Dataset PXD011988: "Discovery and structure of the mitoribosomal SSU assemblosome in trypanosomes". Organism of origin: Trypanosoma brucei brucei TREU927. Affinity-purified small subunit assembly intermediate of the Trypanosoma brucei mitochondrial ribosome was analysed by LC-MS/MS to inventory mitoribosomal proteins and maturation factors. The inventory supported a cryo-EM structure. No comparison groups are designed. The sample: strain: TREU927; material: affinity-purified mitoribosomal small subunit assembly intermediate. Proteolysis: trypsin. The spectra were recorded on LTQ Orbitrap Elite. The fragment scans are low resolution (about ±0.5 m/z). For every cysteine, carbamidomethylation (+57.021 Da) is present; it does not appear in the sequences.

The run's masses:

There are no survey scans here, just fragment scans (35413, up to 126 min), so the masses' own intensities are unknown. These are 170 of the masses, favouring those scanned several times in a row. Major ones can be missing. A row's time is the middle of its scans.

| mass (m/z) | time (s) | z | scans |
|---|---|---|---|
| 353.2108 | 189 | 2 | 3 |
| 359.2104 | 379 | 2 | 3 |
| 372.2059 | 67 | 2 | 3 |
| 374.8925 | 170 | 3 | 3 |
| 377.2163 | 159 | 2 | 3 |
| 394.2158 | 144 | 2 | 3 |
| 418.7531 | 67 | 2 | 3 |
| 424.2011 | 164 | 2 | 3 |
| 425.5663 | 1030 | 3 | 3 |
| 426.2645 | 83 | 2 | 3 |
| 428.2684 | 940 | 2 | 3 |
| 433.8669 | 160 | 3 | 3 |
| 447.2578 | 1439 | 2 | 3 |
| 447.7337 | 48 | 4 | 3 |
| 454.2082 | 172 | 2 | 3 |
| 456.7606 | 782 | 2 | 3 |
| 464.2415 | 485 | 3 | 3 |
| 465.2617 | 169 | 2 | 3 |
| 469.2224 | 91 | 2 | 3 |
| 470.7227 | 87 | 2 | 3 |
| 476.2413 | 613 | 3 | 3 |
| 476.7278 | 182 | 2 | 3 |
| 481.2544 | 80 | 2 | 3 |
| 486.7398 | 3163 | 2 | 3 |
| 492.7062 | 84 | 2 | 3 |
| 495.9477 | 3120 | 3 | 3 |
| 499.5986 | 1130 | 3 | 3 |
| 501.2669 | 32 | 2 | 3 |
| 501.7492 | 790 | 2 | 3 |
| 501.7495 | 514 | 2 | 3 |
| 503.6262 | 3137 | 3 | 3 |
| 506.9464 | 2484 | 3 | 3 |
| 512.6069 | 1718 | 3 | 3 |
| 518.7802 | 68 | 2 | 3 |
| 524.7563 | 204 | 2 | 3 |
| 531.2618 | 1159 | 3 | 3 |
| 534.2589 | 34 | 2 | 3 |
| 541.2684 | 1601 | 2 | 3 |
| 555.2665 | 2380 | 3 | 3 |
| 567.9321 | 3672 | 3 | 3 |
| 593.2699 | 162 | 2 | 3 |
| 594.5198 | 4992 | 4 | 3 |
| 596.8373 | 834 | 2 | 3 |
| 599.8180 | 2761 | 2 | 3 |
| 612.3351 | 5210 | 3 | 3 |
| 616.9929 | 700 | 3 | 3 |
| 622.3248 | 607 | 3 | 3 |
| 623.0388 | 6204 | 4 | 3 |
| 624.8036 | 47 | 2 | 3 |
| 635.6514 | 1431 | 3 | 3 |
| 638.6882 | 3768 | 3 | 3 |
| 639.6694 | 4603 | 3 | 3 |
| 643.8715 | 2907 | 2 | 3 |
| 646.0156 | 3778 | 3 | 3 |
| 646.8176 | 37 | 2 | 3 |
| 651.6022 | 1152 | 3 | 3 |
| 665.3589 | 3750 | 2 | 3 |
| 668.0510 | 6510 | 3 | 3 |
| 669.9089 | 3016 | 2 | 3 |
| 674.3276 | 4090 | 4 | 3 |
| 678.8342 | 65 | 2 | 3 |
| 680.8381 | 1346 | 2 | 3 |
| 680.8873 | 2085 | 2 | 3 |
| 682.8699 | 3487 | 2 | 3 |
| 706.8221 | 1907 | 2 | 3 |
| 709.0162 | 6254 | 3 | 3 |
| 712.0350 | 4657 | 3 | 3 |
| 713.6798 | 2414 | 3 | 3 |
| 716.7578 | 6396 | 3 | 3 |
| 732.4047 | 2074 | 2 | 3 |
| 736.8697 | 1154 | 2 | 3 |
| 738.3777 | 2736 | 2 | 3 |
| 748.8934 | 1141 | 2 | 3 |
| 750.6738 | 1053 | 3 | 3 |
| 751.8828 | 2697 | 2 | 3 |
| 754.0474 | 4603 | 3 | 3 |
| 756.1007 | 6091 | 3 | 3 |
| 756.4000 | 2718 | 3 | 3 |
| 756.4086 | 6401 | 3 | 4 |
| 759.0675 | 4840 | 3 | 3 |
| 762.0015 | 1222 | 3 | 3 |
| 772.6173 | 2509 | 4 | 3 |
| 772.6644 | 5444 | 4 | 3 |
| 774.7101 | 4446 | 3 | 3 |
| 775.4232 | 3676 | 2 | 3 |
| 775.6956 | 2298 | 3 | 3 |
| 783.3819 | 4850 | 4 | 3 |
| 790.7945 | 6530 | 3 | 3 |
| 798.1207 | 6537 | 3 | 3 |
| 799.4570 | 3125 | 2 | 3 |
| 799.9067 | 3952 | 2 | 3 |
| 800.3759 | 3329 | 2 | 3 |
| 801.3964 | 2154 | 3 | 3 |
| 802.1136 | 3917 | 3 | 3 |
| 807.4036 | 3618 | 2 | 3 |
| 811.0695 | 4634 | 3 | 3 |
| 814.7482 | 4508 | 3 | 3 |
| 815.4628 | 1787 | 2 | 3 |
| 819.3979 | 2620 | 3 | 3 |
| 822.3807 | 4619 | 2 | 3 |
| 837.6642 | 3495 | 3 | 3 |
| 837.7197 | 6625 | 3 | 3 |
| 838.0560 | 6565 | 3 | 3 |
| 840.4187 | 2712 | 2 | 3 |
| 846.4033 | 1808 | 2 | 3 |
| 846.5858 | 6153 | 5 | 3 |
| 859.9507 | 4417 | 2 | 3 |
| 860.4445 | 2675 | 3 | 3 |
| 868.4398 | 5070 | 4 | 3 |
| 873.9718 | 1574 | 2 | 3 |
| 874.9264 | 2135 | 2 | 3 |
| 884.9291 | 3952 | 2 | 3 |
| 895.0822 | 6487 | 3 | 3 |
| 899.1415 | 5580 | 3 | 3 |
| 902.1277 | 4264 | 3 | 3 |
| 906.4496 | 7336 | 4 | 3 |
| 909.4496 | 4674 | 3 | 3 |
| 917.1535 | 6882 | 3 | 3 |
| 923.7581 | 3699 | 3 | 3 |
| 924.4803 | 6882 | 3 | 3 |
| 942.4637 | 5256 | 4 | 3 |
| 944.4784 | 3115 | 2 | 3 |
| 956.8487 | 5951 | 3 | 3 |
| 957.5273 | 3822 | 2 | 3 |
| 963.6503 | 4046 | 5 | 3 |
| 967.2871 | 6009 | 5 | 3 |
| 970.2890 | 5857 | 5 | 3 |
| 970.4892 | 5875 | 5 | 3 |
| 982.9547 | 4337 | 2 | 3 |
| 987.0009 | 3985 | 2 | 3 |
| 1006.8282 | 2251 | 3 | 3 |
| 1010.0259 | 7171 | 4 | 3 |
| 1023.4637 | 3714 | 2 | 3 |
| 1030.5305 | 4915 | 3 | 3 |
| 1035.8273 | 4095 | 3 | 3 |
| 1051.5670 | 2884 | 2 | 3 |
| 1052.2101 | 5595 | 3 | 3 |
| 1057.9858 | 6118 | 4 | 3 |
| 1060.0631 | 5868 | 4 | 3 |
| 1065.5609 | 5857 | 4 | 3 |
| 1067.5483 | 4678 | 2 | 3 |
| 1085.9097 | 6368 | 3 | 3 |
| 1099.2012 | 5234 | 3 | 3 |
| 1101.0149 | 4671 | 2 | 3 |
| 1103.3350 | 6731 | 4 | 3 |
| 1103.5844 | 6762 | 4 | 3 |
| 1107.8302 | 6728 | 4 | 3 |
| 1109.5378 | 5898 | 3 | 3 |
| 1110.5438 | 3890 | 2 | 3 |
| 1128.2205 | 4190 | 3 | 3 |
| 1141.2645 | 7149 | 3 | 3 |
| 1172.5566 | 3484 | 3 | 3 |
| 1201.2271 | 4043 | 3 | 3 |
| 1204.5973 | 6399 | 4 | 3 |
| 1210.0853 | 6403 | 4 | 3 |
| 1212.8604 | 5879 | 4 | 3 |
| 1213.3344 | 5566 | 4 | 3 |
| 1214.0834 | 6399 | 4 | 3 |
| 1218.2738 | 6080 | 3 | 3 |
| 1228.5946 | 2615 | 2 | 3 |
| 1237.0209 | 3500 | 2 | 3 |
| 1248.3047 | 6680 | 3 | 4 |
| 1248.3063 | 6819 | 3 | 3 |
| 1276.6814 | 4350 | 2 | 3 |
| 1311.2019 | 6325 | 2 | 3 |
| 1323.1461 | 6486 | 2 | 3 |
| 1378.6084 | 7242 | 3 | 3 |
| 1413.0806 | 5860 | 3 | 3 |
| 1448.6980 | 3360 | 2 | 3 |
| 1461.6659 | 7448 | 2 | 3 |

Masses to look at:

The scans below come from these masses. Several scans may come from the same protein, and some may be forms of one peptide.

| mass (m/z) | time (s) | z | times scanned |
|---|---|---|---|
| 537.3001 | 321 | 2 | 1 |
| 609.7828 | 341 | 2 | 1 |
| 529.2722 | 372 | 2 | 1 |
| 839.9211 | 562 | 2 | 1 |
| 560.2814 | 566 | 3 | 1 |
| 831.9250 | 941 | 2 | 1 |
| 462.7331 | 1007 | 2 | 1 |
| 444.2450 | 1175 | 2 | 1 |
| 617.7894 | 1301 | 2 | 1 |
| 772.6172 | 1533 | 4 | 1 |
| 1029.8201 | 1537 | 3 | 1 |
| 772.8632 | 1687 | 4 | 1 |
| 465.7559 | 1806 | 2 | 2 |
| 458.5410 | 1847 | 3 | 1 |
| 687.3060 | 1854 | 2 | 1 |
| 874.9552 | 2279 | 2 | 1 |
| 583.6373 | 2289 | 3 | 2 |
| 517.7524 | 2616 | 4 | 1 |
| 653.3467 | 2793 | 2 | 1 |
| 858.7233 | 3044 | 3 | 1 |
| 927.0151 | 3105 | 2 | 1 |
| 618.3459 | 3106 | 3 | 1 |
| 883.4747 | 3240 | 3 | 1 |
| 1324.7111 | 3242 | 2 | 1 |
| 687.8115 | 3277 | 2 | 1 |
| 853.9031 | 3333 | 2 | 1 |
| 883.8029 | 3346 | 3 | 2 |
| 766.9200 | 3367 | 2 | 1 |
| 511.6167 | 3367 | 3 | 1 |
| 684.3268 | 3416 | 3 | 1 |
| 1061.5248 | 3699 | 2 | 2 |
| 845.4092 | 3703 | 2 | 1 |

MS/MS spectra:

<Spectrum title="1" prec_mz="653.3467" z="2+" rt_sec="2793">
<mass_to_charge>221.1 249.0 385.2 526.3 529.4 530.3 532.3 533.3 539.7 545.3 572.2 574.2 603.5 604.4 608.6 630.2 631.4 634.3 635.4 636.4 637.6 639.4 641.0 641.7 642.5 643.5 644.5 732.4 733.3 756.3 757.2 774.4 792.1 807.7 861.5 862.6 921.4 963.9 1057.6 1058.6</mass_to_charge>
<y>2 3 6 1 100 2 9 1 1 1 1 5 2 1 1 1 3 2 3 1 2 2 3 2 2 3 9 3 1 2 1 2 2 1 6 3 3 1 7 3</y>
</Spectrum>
Candidate sequences:
1. FTPVEEAFPLR	0.99
Source protein: G domain-containing protein (Tb11.03.0660, Q387K3)
Identified fragments: 385.2: y3, 532.3: y4, 732.4: y6, 861.5: y7, 1057.6: y9, 529.4: y9++, 249.0: b2, 574.2: b5, 774.4: b7, 921.4: b8, 756.3: b7-H2O, 644.5: precursor-H2O++, 533.3: y4 isotope, 733.3: y6 isotope, 757.2: b7-H2O isotope, 862.6: y7 isotope, 1058.6: y9 isotope

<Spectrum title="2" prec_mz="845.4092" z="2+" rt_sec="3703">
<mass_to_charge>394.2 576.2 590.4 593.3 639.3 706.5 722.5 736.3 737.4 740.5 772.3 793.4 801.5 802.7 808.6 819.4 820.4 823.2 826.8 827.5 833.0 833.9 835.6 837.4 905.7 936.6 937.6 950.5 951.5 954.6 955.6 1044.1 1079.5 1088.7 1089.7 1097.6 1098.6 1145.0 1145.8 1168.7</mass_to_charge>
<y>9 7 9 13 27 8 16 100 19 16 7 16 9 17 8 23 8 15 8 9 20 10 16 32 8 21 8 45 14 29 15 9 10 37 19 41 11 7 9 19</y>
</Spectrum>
Candidate sequences:
1. FVFQAFITPGGMSCK	0.99
Source protein: G domain-containing protein (Tb11.03.0660, Q387K3)
Identified fragments: 639.3: y6, 736.3: y7, 837.4: y8, 950.5: y9, 1097.6: y10, 1168.7: y11, 593.3: b5, 740.5: b6, 954.6: b8, 819.4: y8-H2O, 576.2: b5-NH3, 936.6: b8-H2O, 394.2: y3 or b3, 722.5: b6-H2O or y13++, 737.4: y7 isotope, 937.6: b8-H2O isotope, 951.5: y9 isotope, 955.6: b8 isotope, 1098.6: y10 isotope

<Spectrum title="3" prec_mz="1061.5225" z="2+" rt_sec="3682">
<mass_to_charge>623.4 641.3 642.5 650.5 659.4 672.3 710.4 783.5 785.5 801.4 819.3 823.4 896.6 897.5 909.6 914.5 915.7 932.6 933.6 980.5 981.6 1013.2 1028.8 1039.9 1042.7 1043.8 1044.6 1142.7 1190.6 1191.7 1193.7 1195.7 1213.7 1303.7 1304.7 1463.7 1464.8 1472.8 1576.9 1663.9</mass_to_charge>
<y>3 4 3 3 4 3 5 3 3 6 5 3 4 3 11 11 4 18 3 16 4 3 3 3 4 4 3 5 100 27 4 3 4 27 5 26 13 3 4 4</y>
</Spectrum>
Candidate sequences:
1. TDLESLCLPIACVSETSVK	0.99
Source protein: G domain-containing protein (Tb11.03.0660, Q387K3)
Identified fragments: 650.5: y6, 909.6: y8, 980.5: y9, 1190.6: y11, 1303.7: y12, 1463.7: y13, 1576.9: y14, 1663.9: y15, 659.4: b6, 819.3: b7, 932.6: b8, 1142.7: b10, 1213.7: b11, 1472.8: b13, 823.4: y15-H2O++, 641.3: b6-H2O, 801.4: b7-H2O, 914.5: b8-H2O, 1195.7: b11-H2O, 915.7: b8-H2O isotope, 933.6: b8 isotope, 981.6: y9 isotope, 1191.7: y11 isotope, 1304.7: y12 isotope, 1464.8: y13 isotope

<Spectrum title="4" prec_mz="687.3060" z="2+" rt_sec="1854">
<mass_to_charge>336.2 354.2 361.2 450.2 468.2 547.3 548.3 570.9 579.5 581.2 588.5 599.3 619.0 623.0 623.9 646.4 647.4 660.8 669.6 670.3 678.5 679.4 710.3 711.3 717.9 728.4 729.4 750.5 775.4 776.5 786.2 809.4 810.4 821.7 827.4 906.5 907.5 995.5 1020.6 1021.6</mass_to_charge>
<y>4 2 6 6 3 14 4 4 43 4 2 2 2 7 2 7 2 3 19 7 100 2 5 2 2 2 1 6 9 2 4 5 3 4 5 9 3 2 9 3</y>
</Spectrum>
Candidate sequences:
1. ESHNMEVWWR	0.99
Source protein: Large ribosomal subunit protein mL43 (Tb04.3I12.430, Q583E5)
Identified fragments: 361.2: y2, 547.3: y3, 646.4: y4, 775.4: y5, 906.5: y6, 1020.6: y7, 579.5: y8++, 623.0: y9++, 354.2: b3, 468.2: b4, 599.3: b5, 827.4: b7, 336.2: b3-H2O, 450.2: b4-H2O, 581.2: b5-H2O, 710.3: b6-H2O, 809.4: b7-H2O, 678.5: precursor-H2O++, 548.3: y3 isotope, 647.4: y4 isotope, 776.5: y5 isotope, 907.5: y6 isotope, 1021.6: y7 isotope

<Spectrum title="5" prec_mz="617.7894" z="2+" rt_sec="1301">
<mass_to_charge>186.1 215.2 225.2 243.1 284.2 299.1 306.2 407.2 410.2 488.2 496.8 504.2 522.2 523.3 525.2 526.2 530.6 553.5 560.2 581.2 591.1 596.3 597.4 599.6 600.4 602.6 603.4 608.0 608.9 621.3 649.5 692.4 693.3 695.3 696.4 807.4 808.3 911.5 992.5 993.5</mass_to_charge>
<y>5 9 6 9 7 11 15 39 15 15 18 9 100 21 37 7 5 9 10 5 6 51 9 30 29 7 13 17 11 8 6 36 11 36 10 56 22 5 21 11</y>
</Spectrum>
Candidate sequences:
1. ELGQDAVDTMR	0.99
Source protein: Large ribosomal subunit protein mL43 (Tb04.3I12.430, Q583E5)
Identified fragments: 306.2: y2, 407.2: y3, 522.2: y4, 621.3: y5, 692.4: y6, 807.4: y7, 992.5: y9, 496.8: y9++, 553.5: y10++, 243.1: b2, 504.2: y4-H2O, 603.4: y5-H2O, 225.2: b2-H2O, 410.2: b4-H2O, 525.2: b5-H2O, 596.3: b6-H2O, 695.3: b7-H2O, 911.5: b9-H2O, 215.2: a2, 523.3: y4 isotope, 597.4: b6-H2O isotope, 693.3: y6 isotope, 808.3: y7 isotope, 993.5: y9 isotope

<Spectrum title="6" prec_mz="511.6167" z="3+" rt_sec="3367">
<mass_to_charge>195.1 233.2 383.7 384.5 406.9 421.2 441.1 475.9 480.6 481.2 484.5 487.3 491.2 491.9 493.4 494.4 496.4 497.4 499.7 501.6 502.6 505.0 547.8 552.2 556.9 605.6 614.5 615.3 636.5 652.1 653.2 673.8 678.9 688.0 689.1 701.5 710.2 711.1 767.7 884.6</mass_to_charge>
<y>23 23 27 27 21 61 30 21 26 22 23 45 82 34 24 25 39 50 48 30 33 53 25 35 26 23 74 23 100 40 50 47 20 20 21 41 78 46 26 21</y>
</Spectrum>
Candidate sequences:
1. KMPVVLVITMMDR	0.90
Source protein: G domain-containing protein (Tb11.03.0660, Q387K3)
Identified fragments: 421.2: y3, 552.2: y4, 653.2: y5, 383.7: y6++, 767.7: b7, 384.5: b7++, 441.1: b8++, 491.2: b9++, 556.9: b10++, 547.8: b10-H2O++

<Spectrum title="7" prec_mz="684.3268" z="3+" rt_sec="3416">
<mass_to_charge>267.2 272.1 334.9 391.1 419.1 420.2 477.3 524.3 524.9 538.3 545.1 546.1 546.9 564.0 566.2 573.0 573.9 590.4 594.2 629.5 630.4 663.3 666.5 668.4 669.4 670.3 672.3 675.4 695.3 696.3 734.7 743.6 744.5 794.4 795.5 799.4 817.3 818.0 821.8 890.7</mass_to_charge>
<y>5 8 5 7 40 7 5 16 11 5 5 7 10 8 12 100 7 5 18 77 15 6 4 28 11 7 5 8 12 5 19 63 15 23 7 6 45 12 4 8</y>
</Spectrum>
Candidate sequences:
1. [Gln->pyro-Glu]-QCFFEVLPHEIPHQMR	0.99
Source protein: G domain-containing protein (Tb11.03.0660, Q387K3)
Identified fragments: 668.4: y5, 334.9: y5++, 524.3: y8++, 573.0: y9++, 629.5: y10++, 743.6: y12++, 817.3: y13++, 890.7: y14++, 594.2: y14+++, 272.1: b2, 419.1: b3, 566.2: b4, 695.3: b5, 794.4: b6, 420.2: b3 isotope, 669.4: y5 isotope, 696.3: b5 isotope, 795.5: b6 isotope

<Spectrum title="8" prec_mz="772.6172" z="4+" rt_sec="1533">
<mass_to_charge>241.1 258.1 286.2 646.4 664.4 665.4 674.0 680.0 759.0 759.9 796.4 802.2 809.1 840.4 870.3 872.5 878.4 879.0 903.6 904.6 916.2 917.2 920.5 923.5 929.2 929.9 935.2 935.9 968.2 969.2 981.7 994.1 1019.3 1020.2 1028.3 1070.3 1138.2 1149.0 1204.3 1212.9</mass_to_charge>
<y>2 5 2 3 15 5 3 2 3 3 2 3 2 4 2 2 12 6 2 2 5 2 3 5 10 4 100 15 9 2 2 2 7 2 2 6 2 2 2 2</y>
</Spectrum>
Candidate sequences:
1. WVGLNDESNSGSHINQQSTLQQPPDAHK	0.90
Source protein: G domain-containing protein (Tb11.03.0660, Q387K3)
Identified fragments: 664.4: y6, 920.5: y8, 759.0: y21+++, 878.4: y24+++, 935.2: y26+++, 968.2: y27+++, 286.2: b2, 1212.9: b22++, 646.4: y6-H2O, 903.6: y8-NH3, 258.1: a2, 929.2: y26-H2O+++ or y26-NH3+++, 665.4: y6 isotope

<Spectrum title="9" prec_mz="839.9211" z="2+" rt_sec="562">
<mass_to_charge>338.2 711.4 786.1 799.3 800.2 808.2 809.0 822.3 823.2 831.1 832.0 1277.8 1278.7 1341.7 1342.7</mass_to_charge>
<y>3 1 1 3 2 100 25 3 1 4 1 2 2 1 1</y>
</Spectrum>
Candidate sequences:
1. GQLQQRPVTM[Oxidation]GEYR	0.60
Source protein: Large ribosomal subunit protein mL43 (Tb04.3I12.430, Q583E5), if the peptide is right
Identified fragments: 338.2: y2, 711.4: b6, 808.2: b7, 1341.7: b12, 831.1: precursor-H2O++, 1342.7: b12 isotope

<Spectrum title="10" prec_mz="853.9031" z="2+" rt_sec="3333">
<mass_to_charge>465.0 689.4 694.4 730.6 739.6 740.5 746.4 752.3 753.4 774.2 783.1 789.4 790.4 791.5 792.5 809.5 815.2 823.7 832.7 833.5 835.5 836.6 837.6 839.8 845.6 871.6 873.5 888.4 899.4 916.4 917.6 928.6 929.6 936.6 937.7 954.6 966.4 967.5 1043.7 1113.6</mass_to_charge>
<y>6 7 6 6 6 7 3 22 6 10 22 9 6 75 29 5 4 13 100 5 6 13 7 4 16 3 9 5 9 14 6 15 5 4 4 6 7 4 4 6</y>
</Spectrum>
Candidate sequences:
1. FVFQAFITPGGM[Oxidation]SCK isolated at M+1	0.45
Source protein: G domain-containing protein (Tb11.03.0660, Q387K3), if the peptide is right
Identified fragments: 752.3: y7, 966.4: y9, 1113.6: y10, 730.6: y13++, 740.5: b6, 954.6: b8, 836.6: b7-NH3, 936.6: b8-H2O, 753.4: y7 isotope, 837.6: b7-NH3 isotope, 967.5: y9 isotope

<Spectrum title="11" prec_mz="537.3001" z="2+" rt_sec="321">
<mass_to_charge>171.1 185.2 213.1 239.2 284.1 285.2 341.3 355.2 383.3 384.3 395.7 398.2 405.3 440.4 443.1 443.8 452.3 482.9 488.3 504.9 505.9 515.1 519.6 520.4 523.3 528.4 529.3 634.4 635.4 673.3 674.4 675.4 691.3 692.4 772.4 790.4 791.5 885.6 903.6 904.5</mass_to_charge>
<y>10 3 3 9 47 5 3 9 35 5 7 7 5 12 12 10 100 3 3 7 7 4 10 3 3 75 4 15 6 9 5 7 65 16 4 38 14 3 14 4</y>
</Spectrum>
Candidate sequences:
1. AVIVGTQNSGK	0.99
Source protein: G domain-containing protein (Tb11.03.0660, Q387K3)
Identified fragments: 405.3: y4, 634.4: y6, 691.3: y7, 790.4: y8, 395.7: y8++, 903.6: y9, 452.3: y9++, 171.1: b2, 284.1: b3, 383.3: b4, 440.4: b5, 673.3: y7-H2O, 772.4: y8-H2O, 885.6: y9-H2O, 523.3: b6-H2O, 355.2: a4, 528.4: precursor-H2O++, 384.3: b4 isotope, 635.4: y6 isotope, 692.4: y7 isotope, 791.5: y8 isotope, 904.5: y9 isotope

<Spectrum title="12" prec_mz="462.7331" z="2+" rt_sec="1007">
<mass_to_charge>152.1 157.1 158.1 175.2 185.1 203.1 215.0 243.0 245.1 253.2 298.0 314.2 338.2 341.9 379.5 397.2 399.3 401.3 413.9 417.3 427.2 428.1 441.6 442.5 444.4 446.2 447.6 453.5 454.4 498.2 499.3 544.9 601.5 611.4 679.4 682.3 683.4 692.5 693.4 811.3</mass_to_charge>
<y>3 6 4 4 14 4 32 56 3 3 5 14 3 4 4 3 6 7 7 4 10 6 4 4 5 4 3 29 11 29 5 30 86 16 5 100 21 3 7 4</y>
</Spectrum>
Candidate sequences:
1. LEAICYR	0.99
Source protein: G domain-containing protein (Tb11.03.0660, Q387K3)
Identified fragments: 175.2: y1, 338.2: y2, 498.2: y3, 611.4: y4, 682.3: y5, 811.3: y6, 243.0: b2, 314.2: b3, 427.2: b4, 157.1: y1-H2O, 215.0: a2, 399.3: a4, 453.5: precursor-H2O++, 499.3: y3 isotope, 683.4: y5 isotope

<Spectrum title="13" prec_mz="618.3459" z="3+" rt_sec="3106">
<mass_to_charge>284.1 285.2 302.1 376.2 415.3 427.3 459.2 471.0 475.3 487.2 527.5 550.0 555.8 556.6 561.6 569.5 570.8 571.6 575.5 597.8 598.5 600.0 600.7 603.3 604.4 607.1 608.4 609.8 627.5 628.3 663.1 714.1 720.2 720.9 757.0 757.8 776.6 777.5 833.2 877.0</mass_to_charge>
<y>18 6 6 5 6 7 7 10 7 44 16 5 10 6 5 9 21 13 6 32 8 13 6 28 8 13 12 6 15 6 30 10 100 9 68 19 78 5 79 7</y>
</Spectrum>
Candidate sequences:
1. TSLLNALSLSHIGAVSNR	0.99
Source protein: G domain-containing protein (Tb11.03.0660, Q387K3)
Identified fragments: 376.2: y3, 475.3: y4, 603.3: y6, 427.3: y8++, 471.0: y9++, 527.5: y10++, 570.8: y11++, 627.5: y12++, 663.1: y13++, 720.2: y14++, 776.6: y15++, 833.2: y16++, 555.8: y16+++, 302.1: b3, 415.3: b4, 569.5: b11++, 284.1: b3-H2O, 604.4: y6 isotope

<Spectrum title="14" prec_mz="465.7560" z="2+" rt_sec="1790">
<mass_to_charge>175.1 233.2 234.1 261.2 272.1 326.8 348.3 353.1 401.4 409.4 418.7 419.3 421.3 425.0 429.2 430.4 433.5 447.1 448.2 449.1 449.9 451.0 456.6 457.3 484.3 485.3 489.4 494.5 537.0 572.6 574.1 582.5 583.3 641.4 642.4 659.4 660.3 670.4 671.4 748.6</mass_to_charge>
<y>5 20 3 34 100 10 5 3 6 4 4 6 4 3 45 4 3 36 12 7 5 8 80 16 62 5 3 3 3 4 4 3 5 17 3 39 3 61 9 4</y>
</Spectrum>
Candidate sequences:
1. LFSVPDPR	0.99
Source protein: Large ribosomal subunit protein mL43 (Tb04.3I12.430, Q583E5)
Identified fragments: 175.1: y1, 272.1: y2, 484.3: y4, 583.3: y5, 670.4: y6, 409.4: y7++, 261.2: b2, 348.3: b3, 447.1: b4, 659.4: b6, 326.8: y6-H2O++, 429.2: b4-H2O, 641.4: b6-H2O, 233.2: a2, 456.6: precursor-H2O++, 448.2: b4 isotope, 485.3: y4 isotope, 642.4: b6-H2O isotope, 660.3: b6 isotope, 671.4: y6 isotope

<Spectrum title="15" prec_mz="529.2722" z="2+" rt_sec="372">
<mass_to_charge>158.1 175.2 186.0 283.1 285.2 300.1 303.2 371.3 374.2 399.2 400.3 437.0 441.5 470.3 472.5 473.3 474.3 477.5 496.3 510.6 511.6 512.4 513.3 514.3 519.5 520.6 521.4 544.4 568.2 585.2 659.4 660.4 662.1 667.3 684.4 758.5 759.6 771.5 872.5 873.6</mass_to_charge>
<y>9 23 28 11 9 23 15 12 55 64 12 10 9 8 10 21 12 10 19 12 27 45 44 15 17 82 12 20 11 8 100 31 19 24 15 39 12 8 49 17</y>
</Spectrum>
Candidate sequences:
1. NANVDAVAQR	0.99
Source protein: G domain-containing protein (Tb11.03.0660, Q387K3)
Identified fragments: 175.2: y1, 303.2: y2, 374.2: y3, 473.3: y4, 544.4: y5, 659.4: y6, 758.5: y7, 872.5: y8, 437.0: y8++, 472.5: y9++, 186.0: b2, 300.1: b3, 399.2: b4, 585.2: b6, 684.4: b7, 285.2: y2-H2O, 283.1: b3-NH3, 496.3: b5-H2O, 568.2: b6-NH3, 667.3: b7-NH3, 371.3: a4, 158.1: a2 or y1-NH3, 520.6: precursor-H2O++, 400.3: b4 isotope, 660.4: y6 isotope, 759.6: y7 isotope, 873.6: y8 isotope

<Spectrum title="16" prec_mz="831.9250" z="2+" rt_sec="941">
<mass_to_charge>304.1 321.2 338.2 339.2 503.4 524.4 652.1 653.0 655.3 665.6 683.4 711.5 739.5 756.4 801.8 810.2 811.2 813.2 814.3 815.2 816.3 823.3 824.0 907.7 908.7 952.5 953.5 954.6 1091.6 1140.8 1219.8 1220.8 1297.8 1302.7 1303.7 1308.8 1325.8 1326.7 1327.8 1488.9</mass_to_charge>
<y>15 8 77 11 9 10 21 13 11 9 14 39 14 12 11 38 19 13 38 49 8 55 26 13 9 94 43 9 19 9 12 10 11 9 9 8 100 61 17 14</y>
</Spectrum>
Candidate sequences:
1. GQLQQRPVTMGEYR	0.99
Source protein: Large ribosomal subunit protein mL43 (Tb04.3I12.430, Q583E5)
Identified fragments: 338.2: y2, 524.4: y4, 655.3: y5, 756.4: y6, 952.5: y8, 711.5: b6, 907.7: b8, 1325.8: b12, 1488.9: b13, 321.2: y2-NH3, 1091.6: y9-NH3, 1219.8: y10-NH3, 1308.8: b12-NH3, 1297.8: a12, 739.5: y12++ or y6-NH3, 823.3: precursor-H2O++, 908.7: b8 isotope, 953.5: y8 isotope, 1220.8: y10-NH3 isotope, 1326.7: b12 isotope

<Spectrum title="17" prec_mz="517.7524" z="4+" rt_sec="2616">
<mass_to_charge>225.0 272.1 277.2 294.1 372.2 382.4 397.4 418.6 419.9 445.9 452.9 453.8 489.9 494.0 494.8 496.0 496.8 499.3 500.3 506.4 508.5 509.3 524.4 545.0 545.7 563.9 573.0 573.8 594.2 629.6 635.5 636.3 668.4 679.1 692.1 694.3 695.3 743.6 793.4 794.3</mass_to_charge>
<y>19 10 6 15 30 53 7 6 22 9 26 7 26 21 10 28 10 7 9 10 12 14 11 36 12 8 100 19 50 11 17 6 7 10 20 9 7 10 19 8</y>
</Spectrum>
Against scan 7, this peptide measures about 17.02 Da heavier. The peaks in common include that scan's y5, y8++, y9++, y10++, y12++ and y14+++.
Candidate sequences:
1. QCFFEVLPHEIPHQMR	0.99
Source protein: G domain-containing protein (Tb11.03.0660, Q387K3)
Identified fragments: 668.4: y5, 524.4: y8++, 573.0: y9++, 382.4: y9+++, 629.6: y10++, 679.1: y11++, 743.6: y12++, 545.0: y13+++, 594.2: y14+++, 272.1: b2-NH3, 694.3: b5-H2O, 793.4: b6-H2O, 635.5: b10-H2O++

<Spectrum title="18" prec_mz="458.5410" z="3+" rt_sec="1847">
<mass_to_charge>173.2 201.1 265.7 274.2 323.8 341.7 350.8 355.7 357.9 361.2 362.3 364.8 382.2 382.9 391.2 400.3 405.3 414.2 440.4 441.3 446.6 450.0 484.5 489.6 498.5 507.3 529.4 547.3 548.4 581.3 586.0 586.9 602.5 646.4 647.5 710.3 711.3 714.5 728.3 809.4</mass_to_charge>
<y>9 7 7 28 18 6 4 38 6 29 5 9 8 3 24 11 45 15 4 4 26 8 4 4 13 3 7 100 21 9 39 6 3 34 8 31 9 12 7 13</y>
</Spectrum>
Same neutral mass as scan 4, at another charge and at about the same time. Recurring here: that scan's y2, y3 and y4.
Candidate sequences:
1. ESHNMEVWWR	0.90
Source protein: Large ribosomal subunit protein mL43 (Tb04.3I12.430, Q583E5)
Identified fragments: 361.2: y2, 547.3: y3, 274.2: y3++, 646.4: y4, 323.8: y4++, 728.3: b6, 364.8: b6++, 414.2: b7++, 507.3: b8++, 529.4: y3-H2O, 581.3: b5-H2O, 355.7: b6-H2O++, 809.4: b7-H2O, 405.3: b7-H2O++, 498.5: b8-H2O++, 362.3: y2 isotope, 548.4: y3 isotope, 647.5: y4 isotope

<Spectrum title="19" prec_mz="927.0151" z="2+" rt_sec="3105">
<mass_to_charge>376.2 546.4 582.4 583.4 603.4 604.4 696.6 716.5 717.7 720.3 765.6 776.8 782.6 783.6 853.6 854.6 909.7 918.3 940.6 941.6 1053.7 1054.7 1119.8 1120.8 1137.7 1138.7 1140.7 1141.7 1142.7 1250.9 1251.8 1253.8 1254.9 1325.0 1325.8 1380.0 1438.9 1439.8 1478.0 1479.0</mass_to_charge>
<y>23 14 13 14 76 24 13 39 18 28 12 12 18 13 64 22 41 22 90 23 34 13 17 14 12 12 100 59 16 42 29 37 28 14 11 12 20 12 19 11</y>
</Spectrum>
Same neutral mass as scan 13, in a different charge state and at about the same time. Recurring here: that scan's y3, y6, y14++ and y15++.
Candidate sequences:
1. TSLLNALSLSHIGAVSNR	0.99
Source protein: G domain-containing protein (Tb11.03.0660, Q387K3)
Identified fragments: 376.2: y3, 546.4: y5, 603.4: y6, 716.5: y7, 853.6: y8, 940.6: y9, 1053.7: y10, 1140.7: y11, 1253.8: y12, 1325.0: y13, 1438.9: y14, 720.3: y14++, 776.8: y15++, 1137.7: b11, 1250.9: b12, 1478.0: b15, 582.4: b6-H2O, 583.4: b6-NH3, 696.6: b7-NH3, 782.6: b8-H2O, 918.3: precursor-H2O++, 604.4: y6 isotope, 717.7: y7 isotope, 854.6: y8 isotope, 941.6: y9 isotope, 1054.7: y10 isotope, 1141.7: y11 isotope, 1251.8: b12 isotope, 1254.9: y12 isotope, 1325.8: y13 isotope, 1439.8: y14 isotope, 1479.0: b15 isotope

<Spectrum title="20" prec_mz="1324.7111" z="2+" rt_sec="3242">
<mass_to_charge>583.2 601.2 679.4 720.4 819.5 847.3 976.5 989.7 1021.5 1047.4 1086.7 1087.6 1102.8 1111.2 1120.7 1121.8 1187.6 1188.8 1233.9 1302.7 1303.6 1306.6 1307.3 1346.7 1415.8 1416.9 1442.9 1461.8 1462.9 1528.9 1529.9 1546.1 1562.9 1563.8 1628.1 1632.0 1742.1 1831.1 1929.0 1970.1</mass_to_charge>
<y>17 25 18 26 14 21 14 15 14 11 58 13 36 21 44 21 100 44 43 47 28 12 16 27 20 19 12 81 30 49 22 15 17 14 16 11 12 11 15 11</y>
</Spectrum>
Candidate sequences:
1. GVATVHNTQLVLLDTPGIVICNGEK	0.90
Source protein: G domain-containing protein (Tb11.03.0660, Q387K3)
Identified fragments: 720.4: y6, 819.5: y7, 989.7: y9, 1086.7: y10, 1187.6: y11, 1302.7: y12, 1415.8: y13, 1528.9: y14, 1628.1: y15, 1970.1: y18, 1111.2: y20++, 679.4: b7, 1021.5: b10, 1120.7: b11, 1233.9: b12, 1461.8: b14, 1562.9: b15, 1929.0: b19, 1632.0: a16, 1087.6: y10 isotope, 1121.8: b11 isotope, 1188.8: y11 isotope, 1303.6: y12 isotope, 1416.9: y13 isotope, 1462.9: b14 isotope, 1529.9: y14 isotope, 1563.8: b15 isotope

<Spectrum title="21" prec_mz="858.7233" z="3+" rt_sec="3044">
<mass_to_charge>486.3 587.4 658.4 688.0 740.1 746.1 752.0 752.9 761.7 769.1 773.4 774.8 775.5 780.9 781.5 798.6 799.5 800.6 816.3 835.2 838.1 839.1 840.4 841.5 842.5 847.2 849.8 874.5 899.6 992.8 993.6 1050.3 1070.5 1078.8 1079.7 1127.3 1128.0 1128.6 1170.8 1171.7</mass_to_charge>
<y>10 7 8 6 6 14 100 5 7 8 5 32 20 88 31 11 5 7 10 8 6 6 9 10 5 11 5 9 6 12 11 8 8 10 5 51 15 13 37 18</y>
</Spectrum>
Candidate sequences:
1. YASPGDWEFFRNETTDATPVDR	0.99
Source protein: G domain-containing protein (Tb11.03.0660, Q387K3)
Identified fragments: 486.3: y4, 587.4: y5, 658.4: y6, 773.4: y7, 874.5: y8, 688.0: y12++, 761.7: y13++, 835.2: y14++, 899.6: y15++, 992.8: y16++, 1050.3: y17++, 1078.8: y18++, 1127.3: y19++, 752.0: y19+++, 1170.8: y20++, 780.9: y20+++, 800.6: b13++

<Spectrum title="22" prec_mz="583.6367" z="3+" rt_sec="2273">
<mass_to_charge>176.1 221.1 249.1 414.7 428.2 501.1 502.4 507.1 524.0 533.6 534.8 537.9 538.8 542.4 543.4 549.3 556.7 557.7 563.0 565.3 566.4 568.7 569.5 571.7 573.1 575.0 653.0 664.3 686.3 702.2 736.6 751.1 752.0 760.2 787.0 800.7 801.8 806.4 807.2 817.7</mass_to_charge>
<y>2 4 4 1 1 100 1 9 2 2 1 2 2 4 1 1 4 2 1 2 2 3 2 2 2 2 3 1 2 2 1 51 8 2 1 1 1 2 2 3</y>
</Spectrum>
Candidate sequences:
1. FTPVEEAFPLRDTAR	0.99
Source protein: G domain-containing protein (Tb11.03.0660, Q387K3)
Identified fragments: 653.0: y11++, 751.1: y13++, 249.1: b2, 566.4: b10++, 221.1: a2, 501.1: y13+++ or b9-H2O++

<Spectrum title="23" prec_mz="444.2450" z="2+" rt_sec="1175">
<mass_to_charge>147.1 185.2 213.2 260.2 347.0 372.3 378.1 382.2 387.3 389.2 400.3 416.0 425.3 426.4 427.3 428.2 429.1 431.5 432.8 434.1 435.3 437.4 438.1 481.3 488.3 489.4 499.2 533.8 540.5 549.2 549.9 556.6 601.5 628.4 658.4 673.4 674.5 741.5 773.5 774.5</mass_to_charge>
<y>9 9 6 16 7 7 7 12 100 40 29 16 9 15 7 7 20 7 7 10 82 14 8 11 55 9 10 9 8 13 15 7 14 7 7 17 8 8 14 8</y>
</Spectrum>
Candidate sequences:
1. GGN[Deamidated]GLVELK	0.99
Source protein: G domain-containing protein (Tb11.03.0660, Q387K3)
Identified fragments: 147.1: y1, 260.2: y2, 389.2: y3, 488.3: y4, 601.5: y5, 658.4: y6, 773.5: y7, 387.3: y7++, 416.0: y8++, 400.3: b5, 499.2: b6, 628.4: b7, 741.5: b8, 213.2: b3-NH3, 382.2: b5-H2O, 481.3: b6-H2O, 435.3: precursor-H2O++, 489.4: y4 isotope, 774.5: y7 isotope

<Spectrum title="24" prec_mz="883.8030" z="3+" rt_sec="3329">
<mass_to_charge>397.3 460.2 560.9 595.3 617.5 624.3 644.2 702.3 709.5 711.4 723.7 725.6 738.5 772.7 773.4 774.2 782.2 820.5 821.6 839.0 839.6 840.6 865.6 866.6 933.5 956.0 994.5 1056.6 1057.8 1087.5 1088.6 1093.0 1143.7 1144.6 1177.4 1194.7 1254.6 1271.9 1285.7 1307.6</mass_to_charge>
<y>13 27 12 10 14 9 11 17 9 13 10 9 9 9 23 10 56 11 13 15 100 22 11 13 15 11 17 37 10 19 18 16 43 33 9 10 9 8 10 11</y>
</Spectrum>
Candidate sequences:
1. GVATVHNTQLVLLDTPGIVICN[Deamidated]GEK	0.60
Source protein: G domain-containing protein (Tb11.03.0660, Q387K3), if the peptide is right
Identified fragments: 820.5: y7, 933.5: y8, 1087.5: y10, 560.9: b11++, 617.5: b12++, 782.2: b15++, 821.6: b16-H2O++, 956.0: b19-H2O++

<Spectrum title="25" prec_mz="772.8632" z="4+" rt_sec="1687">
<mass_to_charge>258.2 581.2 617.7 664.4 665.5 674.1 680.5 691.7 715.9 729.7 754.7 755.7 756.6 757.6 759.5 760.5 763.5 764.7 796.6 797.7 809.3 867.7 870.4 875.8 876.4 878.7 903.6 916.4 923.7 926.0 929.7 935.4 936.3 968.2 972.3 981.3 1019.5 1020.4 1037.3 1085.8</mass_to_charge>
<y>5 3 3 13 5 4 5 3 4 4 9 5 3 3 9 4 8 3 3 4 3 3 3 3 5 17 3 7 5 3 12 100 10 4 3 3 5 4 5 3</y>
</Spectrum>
Candidate sequences:
1. WVGLNDESN[Deamidated]SGSHINQQSTLQQPPDAHK	0.25
2. WVGLN[Deamidated]DESNSGSHINQQSTLQQPPDAHK	0.20
3. WVGLNDESNSGSHIN[Deamidated]QQSTLQQPPDAHK	0.20
4. WVGLNDESNSGSHINQ[Deamidated]QSTLQQPPDAHK	0.05
The peaks do not settle the modification site.
Source protein: G domain-containing protein (Tb11.03.0660, Q387K3), if the peptide is right
Identified fragments under the best match: 664.4: y6, 1037.3: y19++, 759.5: y21+++, 878.7: y24+++, 935.4: y26+++, 870.4: b16++, 258.2: a2, 665.5: y6 isotope

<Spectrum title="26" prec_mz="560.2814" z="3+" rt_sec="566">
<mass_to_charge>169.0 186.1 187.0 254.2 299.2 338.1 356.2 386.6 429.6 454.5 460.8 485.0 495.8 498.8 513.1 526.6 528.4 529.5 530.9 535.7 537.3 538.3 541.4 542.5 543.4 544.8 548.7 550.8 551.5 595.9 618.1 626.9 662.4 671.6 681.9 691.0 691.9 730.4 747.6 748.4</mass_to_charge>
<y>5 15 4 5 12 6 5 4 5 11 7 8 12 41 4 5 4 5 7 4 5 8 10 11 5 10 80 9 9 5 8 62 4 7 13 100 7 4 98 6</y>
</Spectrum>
Candidate sequences:
1. GQLQQRPVTM[Oxidation]GEYR	0.99
Source protein: Large ribosomal subunit protein mL43 (Tb04.3I12.430, Q583E5)
Identified fragments: 338.1: y2, 485.0: y8++, 626.9: y10++, 691.0: y11++, 747.6: y12++, 498.8: y12+++, 541.4: y13+++, 186.1: b2, 299.2: b3, 356.2: b6++, 454.5: b8++, 681.9: y11-H2O++, 169.0: b2-NH3, 537.3: b5-H2O, 538.3: b5-NH3, 495.8: b9-H2O++

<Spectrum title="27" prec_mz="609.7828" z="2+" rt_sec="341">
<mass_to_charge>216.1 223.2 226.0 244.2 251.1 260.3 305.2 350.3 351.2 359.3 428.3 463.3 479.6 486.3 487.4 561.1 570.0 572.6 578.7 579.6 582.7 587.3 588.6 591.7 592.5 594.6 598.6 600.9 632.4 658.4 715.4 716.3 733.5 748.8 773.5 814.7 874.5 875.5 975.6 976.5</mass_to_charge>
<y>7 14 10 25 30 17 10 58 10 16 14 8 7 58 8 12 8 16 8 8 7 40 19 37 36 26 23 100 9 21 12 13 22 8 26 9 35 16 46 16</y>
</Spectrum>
Relative to scan 21, this peptide measures about 1355.60 Da lighter. Shared peaks include scan 21's y4, y5, y6, y7 and y8.
Candidate sequences:
1. NETTDATPVDR	0.99
Source protein: G domain-containing protein (Tb11.03.0660, Q387K3)
Identified fragments: 486.3: y4, 587.3: y5, 658.4: y6, 773.5: y7, 874.5: y8, 975.6: y9, 244.2: b2, 632.4: b6, 733.5: b7, 428.3: b4-H2O, 715.4: b7-H2O, 716.3: b7-NH3, 216.1: a2, 600.9: precursor-H2O++, 487.4: y4 isotope, 875.5: y8 isotope, 976.5: y9 isotope

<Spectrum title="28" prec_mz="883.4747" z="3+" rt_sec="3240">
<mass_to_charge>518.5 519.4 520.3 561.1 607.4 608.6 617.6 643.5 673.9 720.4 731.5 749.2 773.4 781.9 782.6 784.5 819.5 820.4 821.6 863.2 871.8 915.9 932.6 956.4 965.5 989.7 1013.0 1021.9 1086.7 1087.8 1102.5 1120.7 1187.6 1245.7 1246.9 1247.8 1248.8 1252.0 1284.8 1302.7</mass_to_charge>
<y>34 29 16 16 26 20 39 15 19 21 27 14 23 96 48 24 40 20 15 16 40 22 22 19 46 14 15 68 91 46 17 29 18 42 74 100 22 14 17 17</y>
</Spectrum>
Same neutral mass as scan 20, at another charge and at about the same time. The peaks in common include that scan's b11, y6, y7, y9, y10 and y12.
Candidate sequences:
1. GVATVHNTQLVLLDTPGIVICNGEK	0.99
Source protein: G domain-containing protein (Tb11.03.0660, Q387K3)
Identified fragments: 607.4: y5, 720.4: y6, 819.5: y7, 932.6: y8, 989.7: y9, 1086.7: y10, 1302.7: y12, 1246.9: y23++, 1120.7: b11, 561.1: b11++, 617.6: b12++, 673.9: b13++, 731.5: b14++, 781.9: b15++, 915.9: b18++, 965.5: b19++, 1021.9: b20++, 1252.0: b24++, 608.6: b12-H2O++, 1187.6: y11 or b23++, 820.4: y7 isotope, 1087.8: y10 isotope

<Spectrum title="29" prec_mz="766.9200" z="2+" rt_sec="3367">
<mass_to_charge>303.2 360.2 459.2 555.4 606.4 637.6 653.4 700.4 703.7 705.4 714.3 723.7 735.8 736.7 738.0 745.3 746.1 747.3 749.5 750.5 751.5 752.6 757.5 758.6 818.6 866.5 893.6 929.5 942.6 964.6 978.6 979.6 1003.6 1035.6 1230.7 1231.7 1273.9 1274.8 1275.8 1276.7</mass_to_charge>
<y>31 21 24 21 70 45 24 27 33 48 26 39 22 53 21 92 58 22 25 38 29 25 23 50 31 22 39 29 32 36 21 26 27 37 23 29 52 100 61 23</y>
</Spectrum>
Candidate sequences:
1. KMPVVLVITMMDR	0.90
Source protein: G domain-containing protein (Tb11.03.0660, Q387K3)
Identified fragments: 653.4: y5, 978.6: y8, 1273.9: y11, 637.6: y11++, 555.4: b5, 749.5: b7-H2O

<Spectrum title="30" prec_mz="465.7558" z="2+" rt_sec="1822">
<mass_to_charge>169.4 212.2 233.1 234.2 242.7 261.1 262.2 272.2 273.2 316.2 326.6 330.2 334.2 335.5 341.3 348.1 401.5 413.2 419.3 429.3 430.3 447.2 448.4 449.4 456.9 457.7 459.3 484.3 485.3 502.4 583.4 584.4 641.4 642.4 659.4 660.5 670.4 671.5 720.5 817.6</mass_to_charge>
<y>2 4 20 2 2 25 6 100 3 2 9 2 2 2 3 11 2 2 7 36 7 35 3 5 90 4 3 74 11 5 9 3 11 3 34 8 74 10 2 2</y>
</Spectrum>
The same precursor as scan 14. The peaks in common include that scan's b2, b3, b4, b6, y2, y4, y5 and y6.
Candidate sequences:
1. LFSVPDPR	0.99
Source protein: Large ribosomal subunit protein mL43 (Tb04.3I12.430, Q583E5)
Identified fragments: 272.2: y2, 484.3: y4, 242.7: y4++, 583.4: y5, 670.4: y6, 261.1: b2, 348.1: b3, 447.2: b4, 659.4: b6, 326.6: y6-H2O++, 330.2: b3-H2O, 429.3: b4-H2O, 641.4: b6-H2O, 233.1: a2, 419.3: a4, 456.9: precursor-H2O++, 430.3: b4-H2O isotope, 448.4: b4 isotope, 485.3: y4 isotope, 584.4: y5 isotope, 660.5: b6 isotope, 671.5: y6 isotope

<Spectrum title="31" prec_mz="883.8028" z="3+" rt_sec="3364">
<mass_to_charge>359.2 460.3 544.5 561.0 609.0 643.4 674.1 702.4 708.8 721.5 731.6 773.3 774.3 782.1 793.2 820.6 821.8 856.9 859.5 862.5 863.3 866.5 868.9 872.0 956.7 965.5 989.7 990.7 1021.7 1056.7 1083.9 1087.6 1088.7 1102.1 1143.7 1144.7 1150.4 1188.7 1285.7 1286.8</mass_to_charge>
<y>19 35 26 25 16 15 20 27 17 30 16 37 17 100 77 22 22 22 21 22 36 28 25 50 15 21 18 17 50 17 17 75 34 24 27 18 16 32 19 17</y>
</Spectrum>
Against scan 28, this peptide measures about 0.98 Da heavier. Shared peaks include scan 28's b11++, b13++, b14++, b15++ and b19++.
Candidate sequences:
1. GVATVHNTQLVLLDTPGIVICN[Deamidated]GEK	0.80
Source protein: G domain-containing protein (Tb11.03.0660, Q387K3), if the peptide is right
Identified fragments: 721.5: y6, 820.6: y7, 1087.6: y10, 544.5: y10++, 1188.7: y11, 561.0: b11++, 674.1: b13++, 731.6: b14++, 782.1: b15++, 965.5: b19++, 1102.1: b21++, 1285.7: y12-H2O, 643.4: y12-H2O++, 773.3: b15-H2O++, 1150.4: b22-H2O++, 1021.7: b10 or b20++, 1088.7: y10 isotope, 1286.8: y12-H2O isotope

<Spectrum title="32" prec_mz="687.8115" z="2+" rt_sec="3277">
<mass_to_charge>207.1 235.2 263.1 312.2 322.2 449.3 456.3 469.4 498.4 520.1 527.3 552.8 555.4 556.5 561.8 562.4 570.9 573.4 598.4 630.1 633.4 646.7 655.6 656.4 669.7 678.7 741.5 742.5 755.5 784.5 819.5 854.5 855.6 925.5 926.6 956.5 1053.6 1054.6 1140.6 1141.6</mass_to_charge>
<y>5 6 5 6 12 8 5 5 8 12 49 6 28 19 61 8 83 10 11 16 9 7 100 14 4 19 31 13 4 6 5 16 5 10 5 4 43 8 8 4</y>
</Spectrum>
Candidate sequences:
1. YASPGDWEFFR	0.99
Source protein: G domain-containing protein (Tb11.03.0660, Q387K3)
Identified fragments: 469.4: y3, 598.4: y4, 784.5: y5, 956.5: y7, 1053.6: y8, 527.3: y8++, 1140.6: y9, 570.9: y9++, 235.2: b2, 561.8: y9-H2O++, 573.4: b6-H2O, 207.1: a2, 322.2: b3 or y2, 678.7: precursor-H2O++, 1054.6: y8 isotope, 1141.6: y9 isotope

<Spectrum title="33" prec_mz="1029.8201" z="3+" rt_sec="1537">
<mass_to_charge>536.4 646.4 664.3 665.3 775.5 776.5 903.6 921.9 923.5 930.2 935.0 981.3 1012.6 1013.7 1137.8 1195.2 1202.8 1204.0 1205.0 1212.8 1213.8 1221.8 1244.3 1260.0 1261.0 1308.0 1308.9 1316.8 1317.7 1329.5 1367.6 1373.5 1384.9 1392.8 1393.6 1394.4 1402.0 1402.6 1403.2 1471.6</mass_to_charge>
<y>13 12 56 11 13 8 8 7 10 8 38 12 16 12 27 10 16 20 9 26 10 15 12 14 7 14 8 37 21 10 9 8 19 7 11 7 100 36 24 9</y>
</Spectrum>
The same neutral mass as scan 8, in a different charge state and at about the same time. The peaks in common include scan 8's b22++, y6 and y26+++.
Candidate sequences:
1. WVGLNDESNSGSHINQQSTLQQPPDAHK	0.90
Source protein: G domain-containing protein (Tb11.03.0660, Q387K3)
Identified fragments: 664.3: y6, 1221.8: y11, 921.9: y16++, 1137.8: y21++, 1260.0: y23++, 1316.8: y24++, 1373.5: y25++, 1402.0: y26++, 935.0: y26+++, 1212.8: b22++, 1402.6: b26++, 1471.6: b27++, 981.3: b27+++, 646.4: y6-H2O, 903.6: y8-NH3, 1392.8: y26-H2O++, 665.3: y6 isotope

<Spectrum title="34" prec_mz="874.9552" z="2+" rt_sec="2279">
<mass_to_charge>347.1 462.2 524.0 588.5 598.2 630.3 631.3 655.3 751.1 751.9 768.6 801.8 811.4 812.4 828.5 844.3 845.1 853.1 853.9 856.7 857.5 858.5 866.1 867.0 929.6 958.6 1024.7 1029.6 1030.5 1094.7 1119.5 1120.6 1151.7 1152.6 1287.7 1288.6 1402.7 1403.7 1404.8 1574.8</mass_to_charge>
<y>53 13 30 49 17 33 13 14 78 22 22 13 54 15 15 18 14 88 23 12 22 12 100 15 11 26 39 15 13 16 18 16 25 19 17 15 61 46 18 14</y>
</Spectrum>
Candidate sequences:
1. FTPVEEAFPLRDTAR	0.99
Source protein: G domain-containing protein (Tb11.03.0660, Q387K3)
Identified fragments: 347.1: y3, 462.2: y4, 828.5: y7, 524.0: y9++, 588.5: y10++, 1403.7: y12, 751.1: y13++, 801.8: y14++, 1287.7: b11, 1402.7: b12, 1574.8: b14, 958.6: y8-NH3, 1029.6: y9-NH3, 866.1: precursor-H2O++, 1288.6: b11 isotope, 1404.8: y12 isotope

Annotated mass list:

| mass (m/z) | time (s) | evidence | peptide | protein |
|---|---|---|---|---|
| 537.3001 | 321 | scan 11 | AVIVGTQNSGK | G domain-containing protein (Q387K3) |
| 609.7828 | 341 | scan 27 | NETTDATPVDR | G domain-containing protein (Q387K3) |
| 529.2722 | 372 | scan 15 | NANVDAVAQR | G domain-containing protein (Q387K3) |
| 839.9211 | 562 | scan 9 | GQLQQRPVTM[Oxidation]GEYR (uncertain) | Tb04.3I12.430, if the peptide is right |
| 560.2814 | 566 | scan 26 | GQLQQRPVTM[Oxidation]GEYR | Tb04.3I12.430 |
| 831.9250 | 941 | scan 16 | GQLQQRPVTMGEYR | Tb04.3I12.430 |
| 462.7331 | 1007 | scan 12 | LEAICYR | G domain-containing protein (Q387K3) |
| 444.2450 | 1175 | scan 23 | GGN[Deamidated]GLVELK | G domain-containing protein (Q387K3) |
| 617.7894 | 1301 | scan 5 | ELGQDAVDTMR | Tb04.3I12.430 |
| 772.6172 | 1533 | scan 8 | WVGLNDESNSGSHINQQSTLQQPPDAHK | G domain-containing protein (Q387K3) |
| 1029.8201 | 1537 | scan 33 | WVGLNDESNSGSHINQQSTLQQPPDAHK | G domain-containing protein (Q387K3) |
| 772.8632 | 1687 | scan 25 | WVGLNDESN[Deamidated]SGSHINQQSTLQQPPDAHK (only a guess) | G domain-containing protein (Q387K3), if the peptide is right |
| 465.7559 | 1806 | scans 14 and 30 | LFSVPDPR | Tb04.3I12.430 |
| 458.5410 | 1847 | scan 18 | ESHNMEVWWR | Tb04.3I12.430 |
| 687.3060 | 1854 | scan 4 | ESHNMEVWWR | Tb04.3I12.430 |
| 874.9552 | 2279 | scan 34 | FTPVEEAFPLRDTAR | G domain-containing protein (Q387K3) |
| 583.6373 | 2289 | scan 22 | FTPVEEAFPLRDTAR | G domain-containing protein (Q387K3) |
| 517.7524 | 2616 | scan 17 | QCFFEVLPHEIPHQMR | G domain-containing protein (Q387K3) |
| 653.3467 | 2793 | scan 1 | FTPVEEAFPLR | G domain-containing protein (Q387K3) |
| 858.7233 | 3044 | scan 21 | YASPGDWEFFRNETTDATPVDR | G domain-containing protein (Q387K3) |
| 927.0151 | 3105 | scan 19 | TSLLNALSLSHIGAVSNR | G domain-containing protein (Q387K3) |
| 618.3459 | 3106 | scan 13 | TSLLNALSLSHIGAVSNR | G domain-containing protein (Q387K3) |
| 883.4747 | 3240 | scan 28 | GVATVHNTQLVLLDTPGIVICNGEK | G domain-containing protein (Q387K3) |
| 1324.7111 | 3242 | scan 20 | GVATVHNTQLVLLDTPGIVICNGEK | G domain-containing protein (Q387K3) |
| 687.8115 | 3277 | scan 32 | YASPGDWEFFR | G domain-containing protein (Q387K3) |
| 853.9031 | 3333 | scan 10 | FVFQAFITPGGM[Oxidation]SCK isolated at M+1 (only a guess) | G domain-containing protein (Q387K3), if the peptide is right |
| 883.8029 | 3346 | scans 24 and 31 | GVATVHNTQLVLLDTPGIVICN[Deamidated]GEK (uncertain) | G domain-containing protein (Q387K3), if the peptide is right |
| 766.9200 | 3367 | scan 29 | KMPVVLVITMMDR | G domain-containing protein (Q387K3) |
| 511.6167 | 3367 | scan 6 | KMPVVLVITMMDR | G domain-containing protein (Q387K3) |
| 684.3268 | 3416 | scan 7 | [Gln->pyro-Glu]-QCFFEVLPHEIPHQMR | G domain-containing protein (Q387K3) |
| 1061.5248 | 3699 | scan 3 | TDLESLCLPIACVSETSVK | G domain-containing protein (Q387K3) |
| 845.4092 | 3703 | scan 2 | FVFQAFITPGGMSCK | G domain-containing protein (Q387K3) |

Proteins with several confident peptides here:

- Scans 1, 2, 3, 6, 7, 8, 11, 12, 13, 15, 17, 19, 20, 21, 22, 23, 27, 28, 29, 32, 33 and 34: 16 peptides of G domain-containing protein (Tb11.03.0660, Q387K3). These scans cover residues 31-40, 50-92, 95-123, 133-157, 209-221, 236-263, 269-290, 297-312, 347-353 and 368-382 of its 382 residues. Scans 10, 24, 25 and 31 may belong here too.
- Scans 4, 5, 14, 16, 18, 26 and 30: 4 peptides of Large ribosomal subunit protein mL43 (Tb04.3I12.430, Q583E5). These scans cover residues 207-239 and 242-251 of its 260 residues. Scan 9 may belong here too.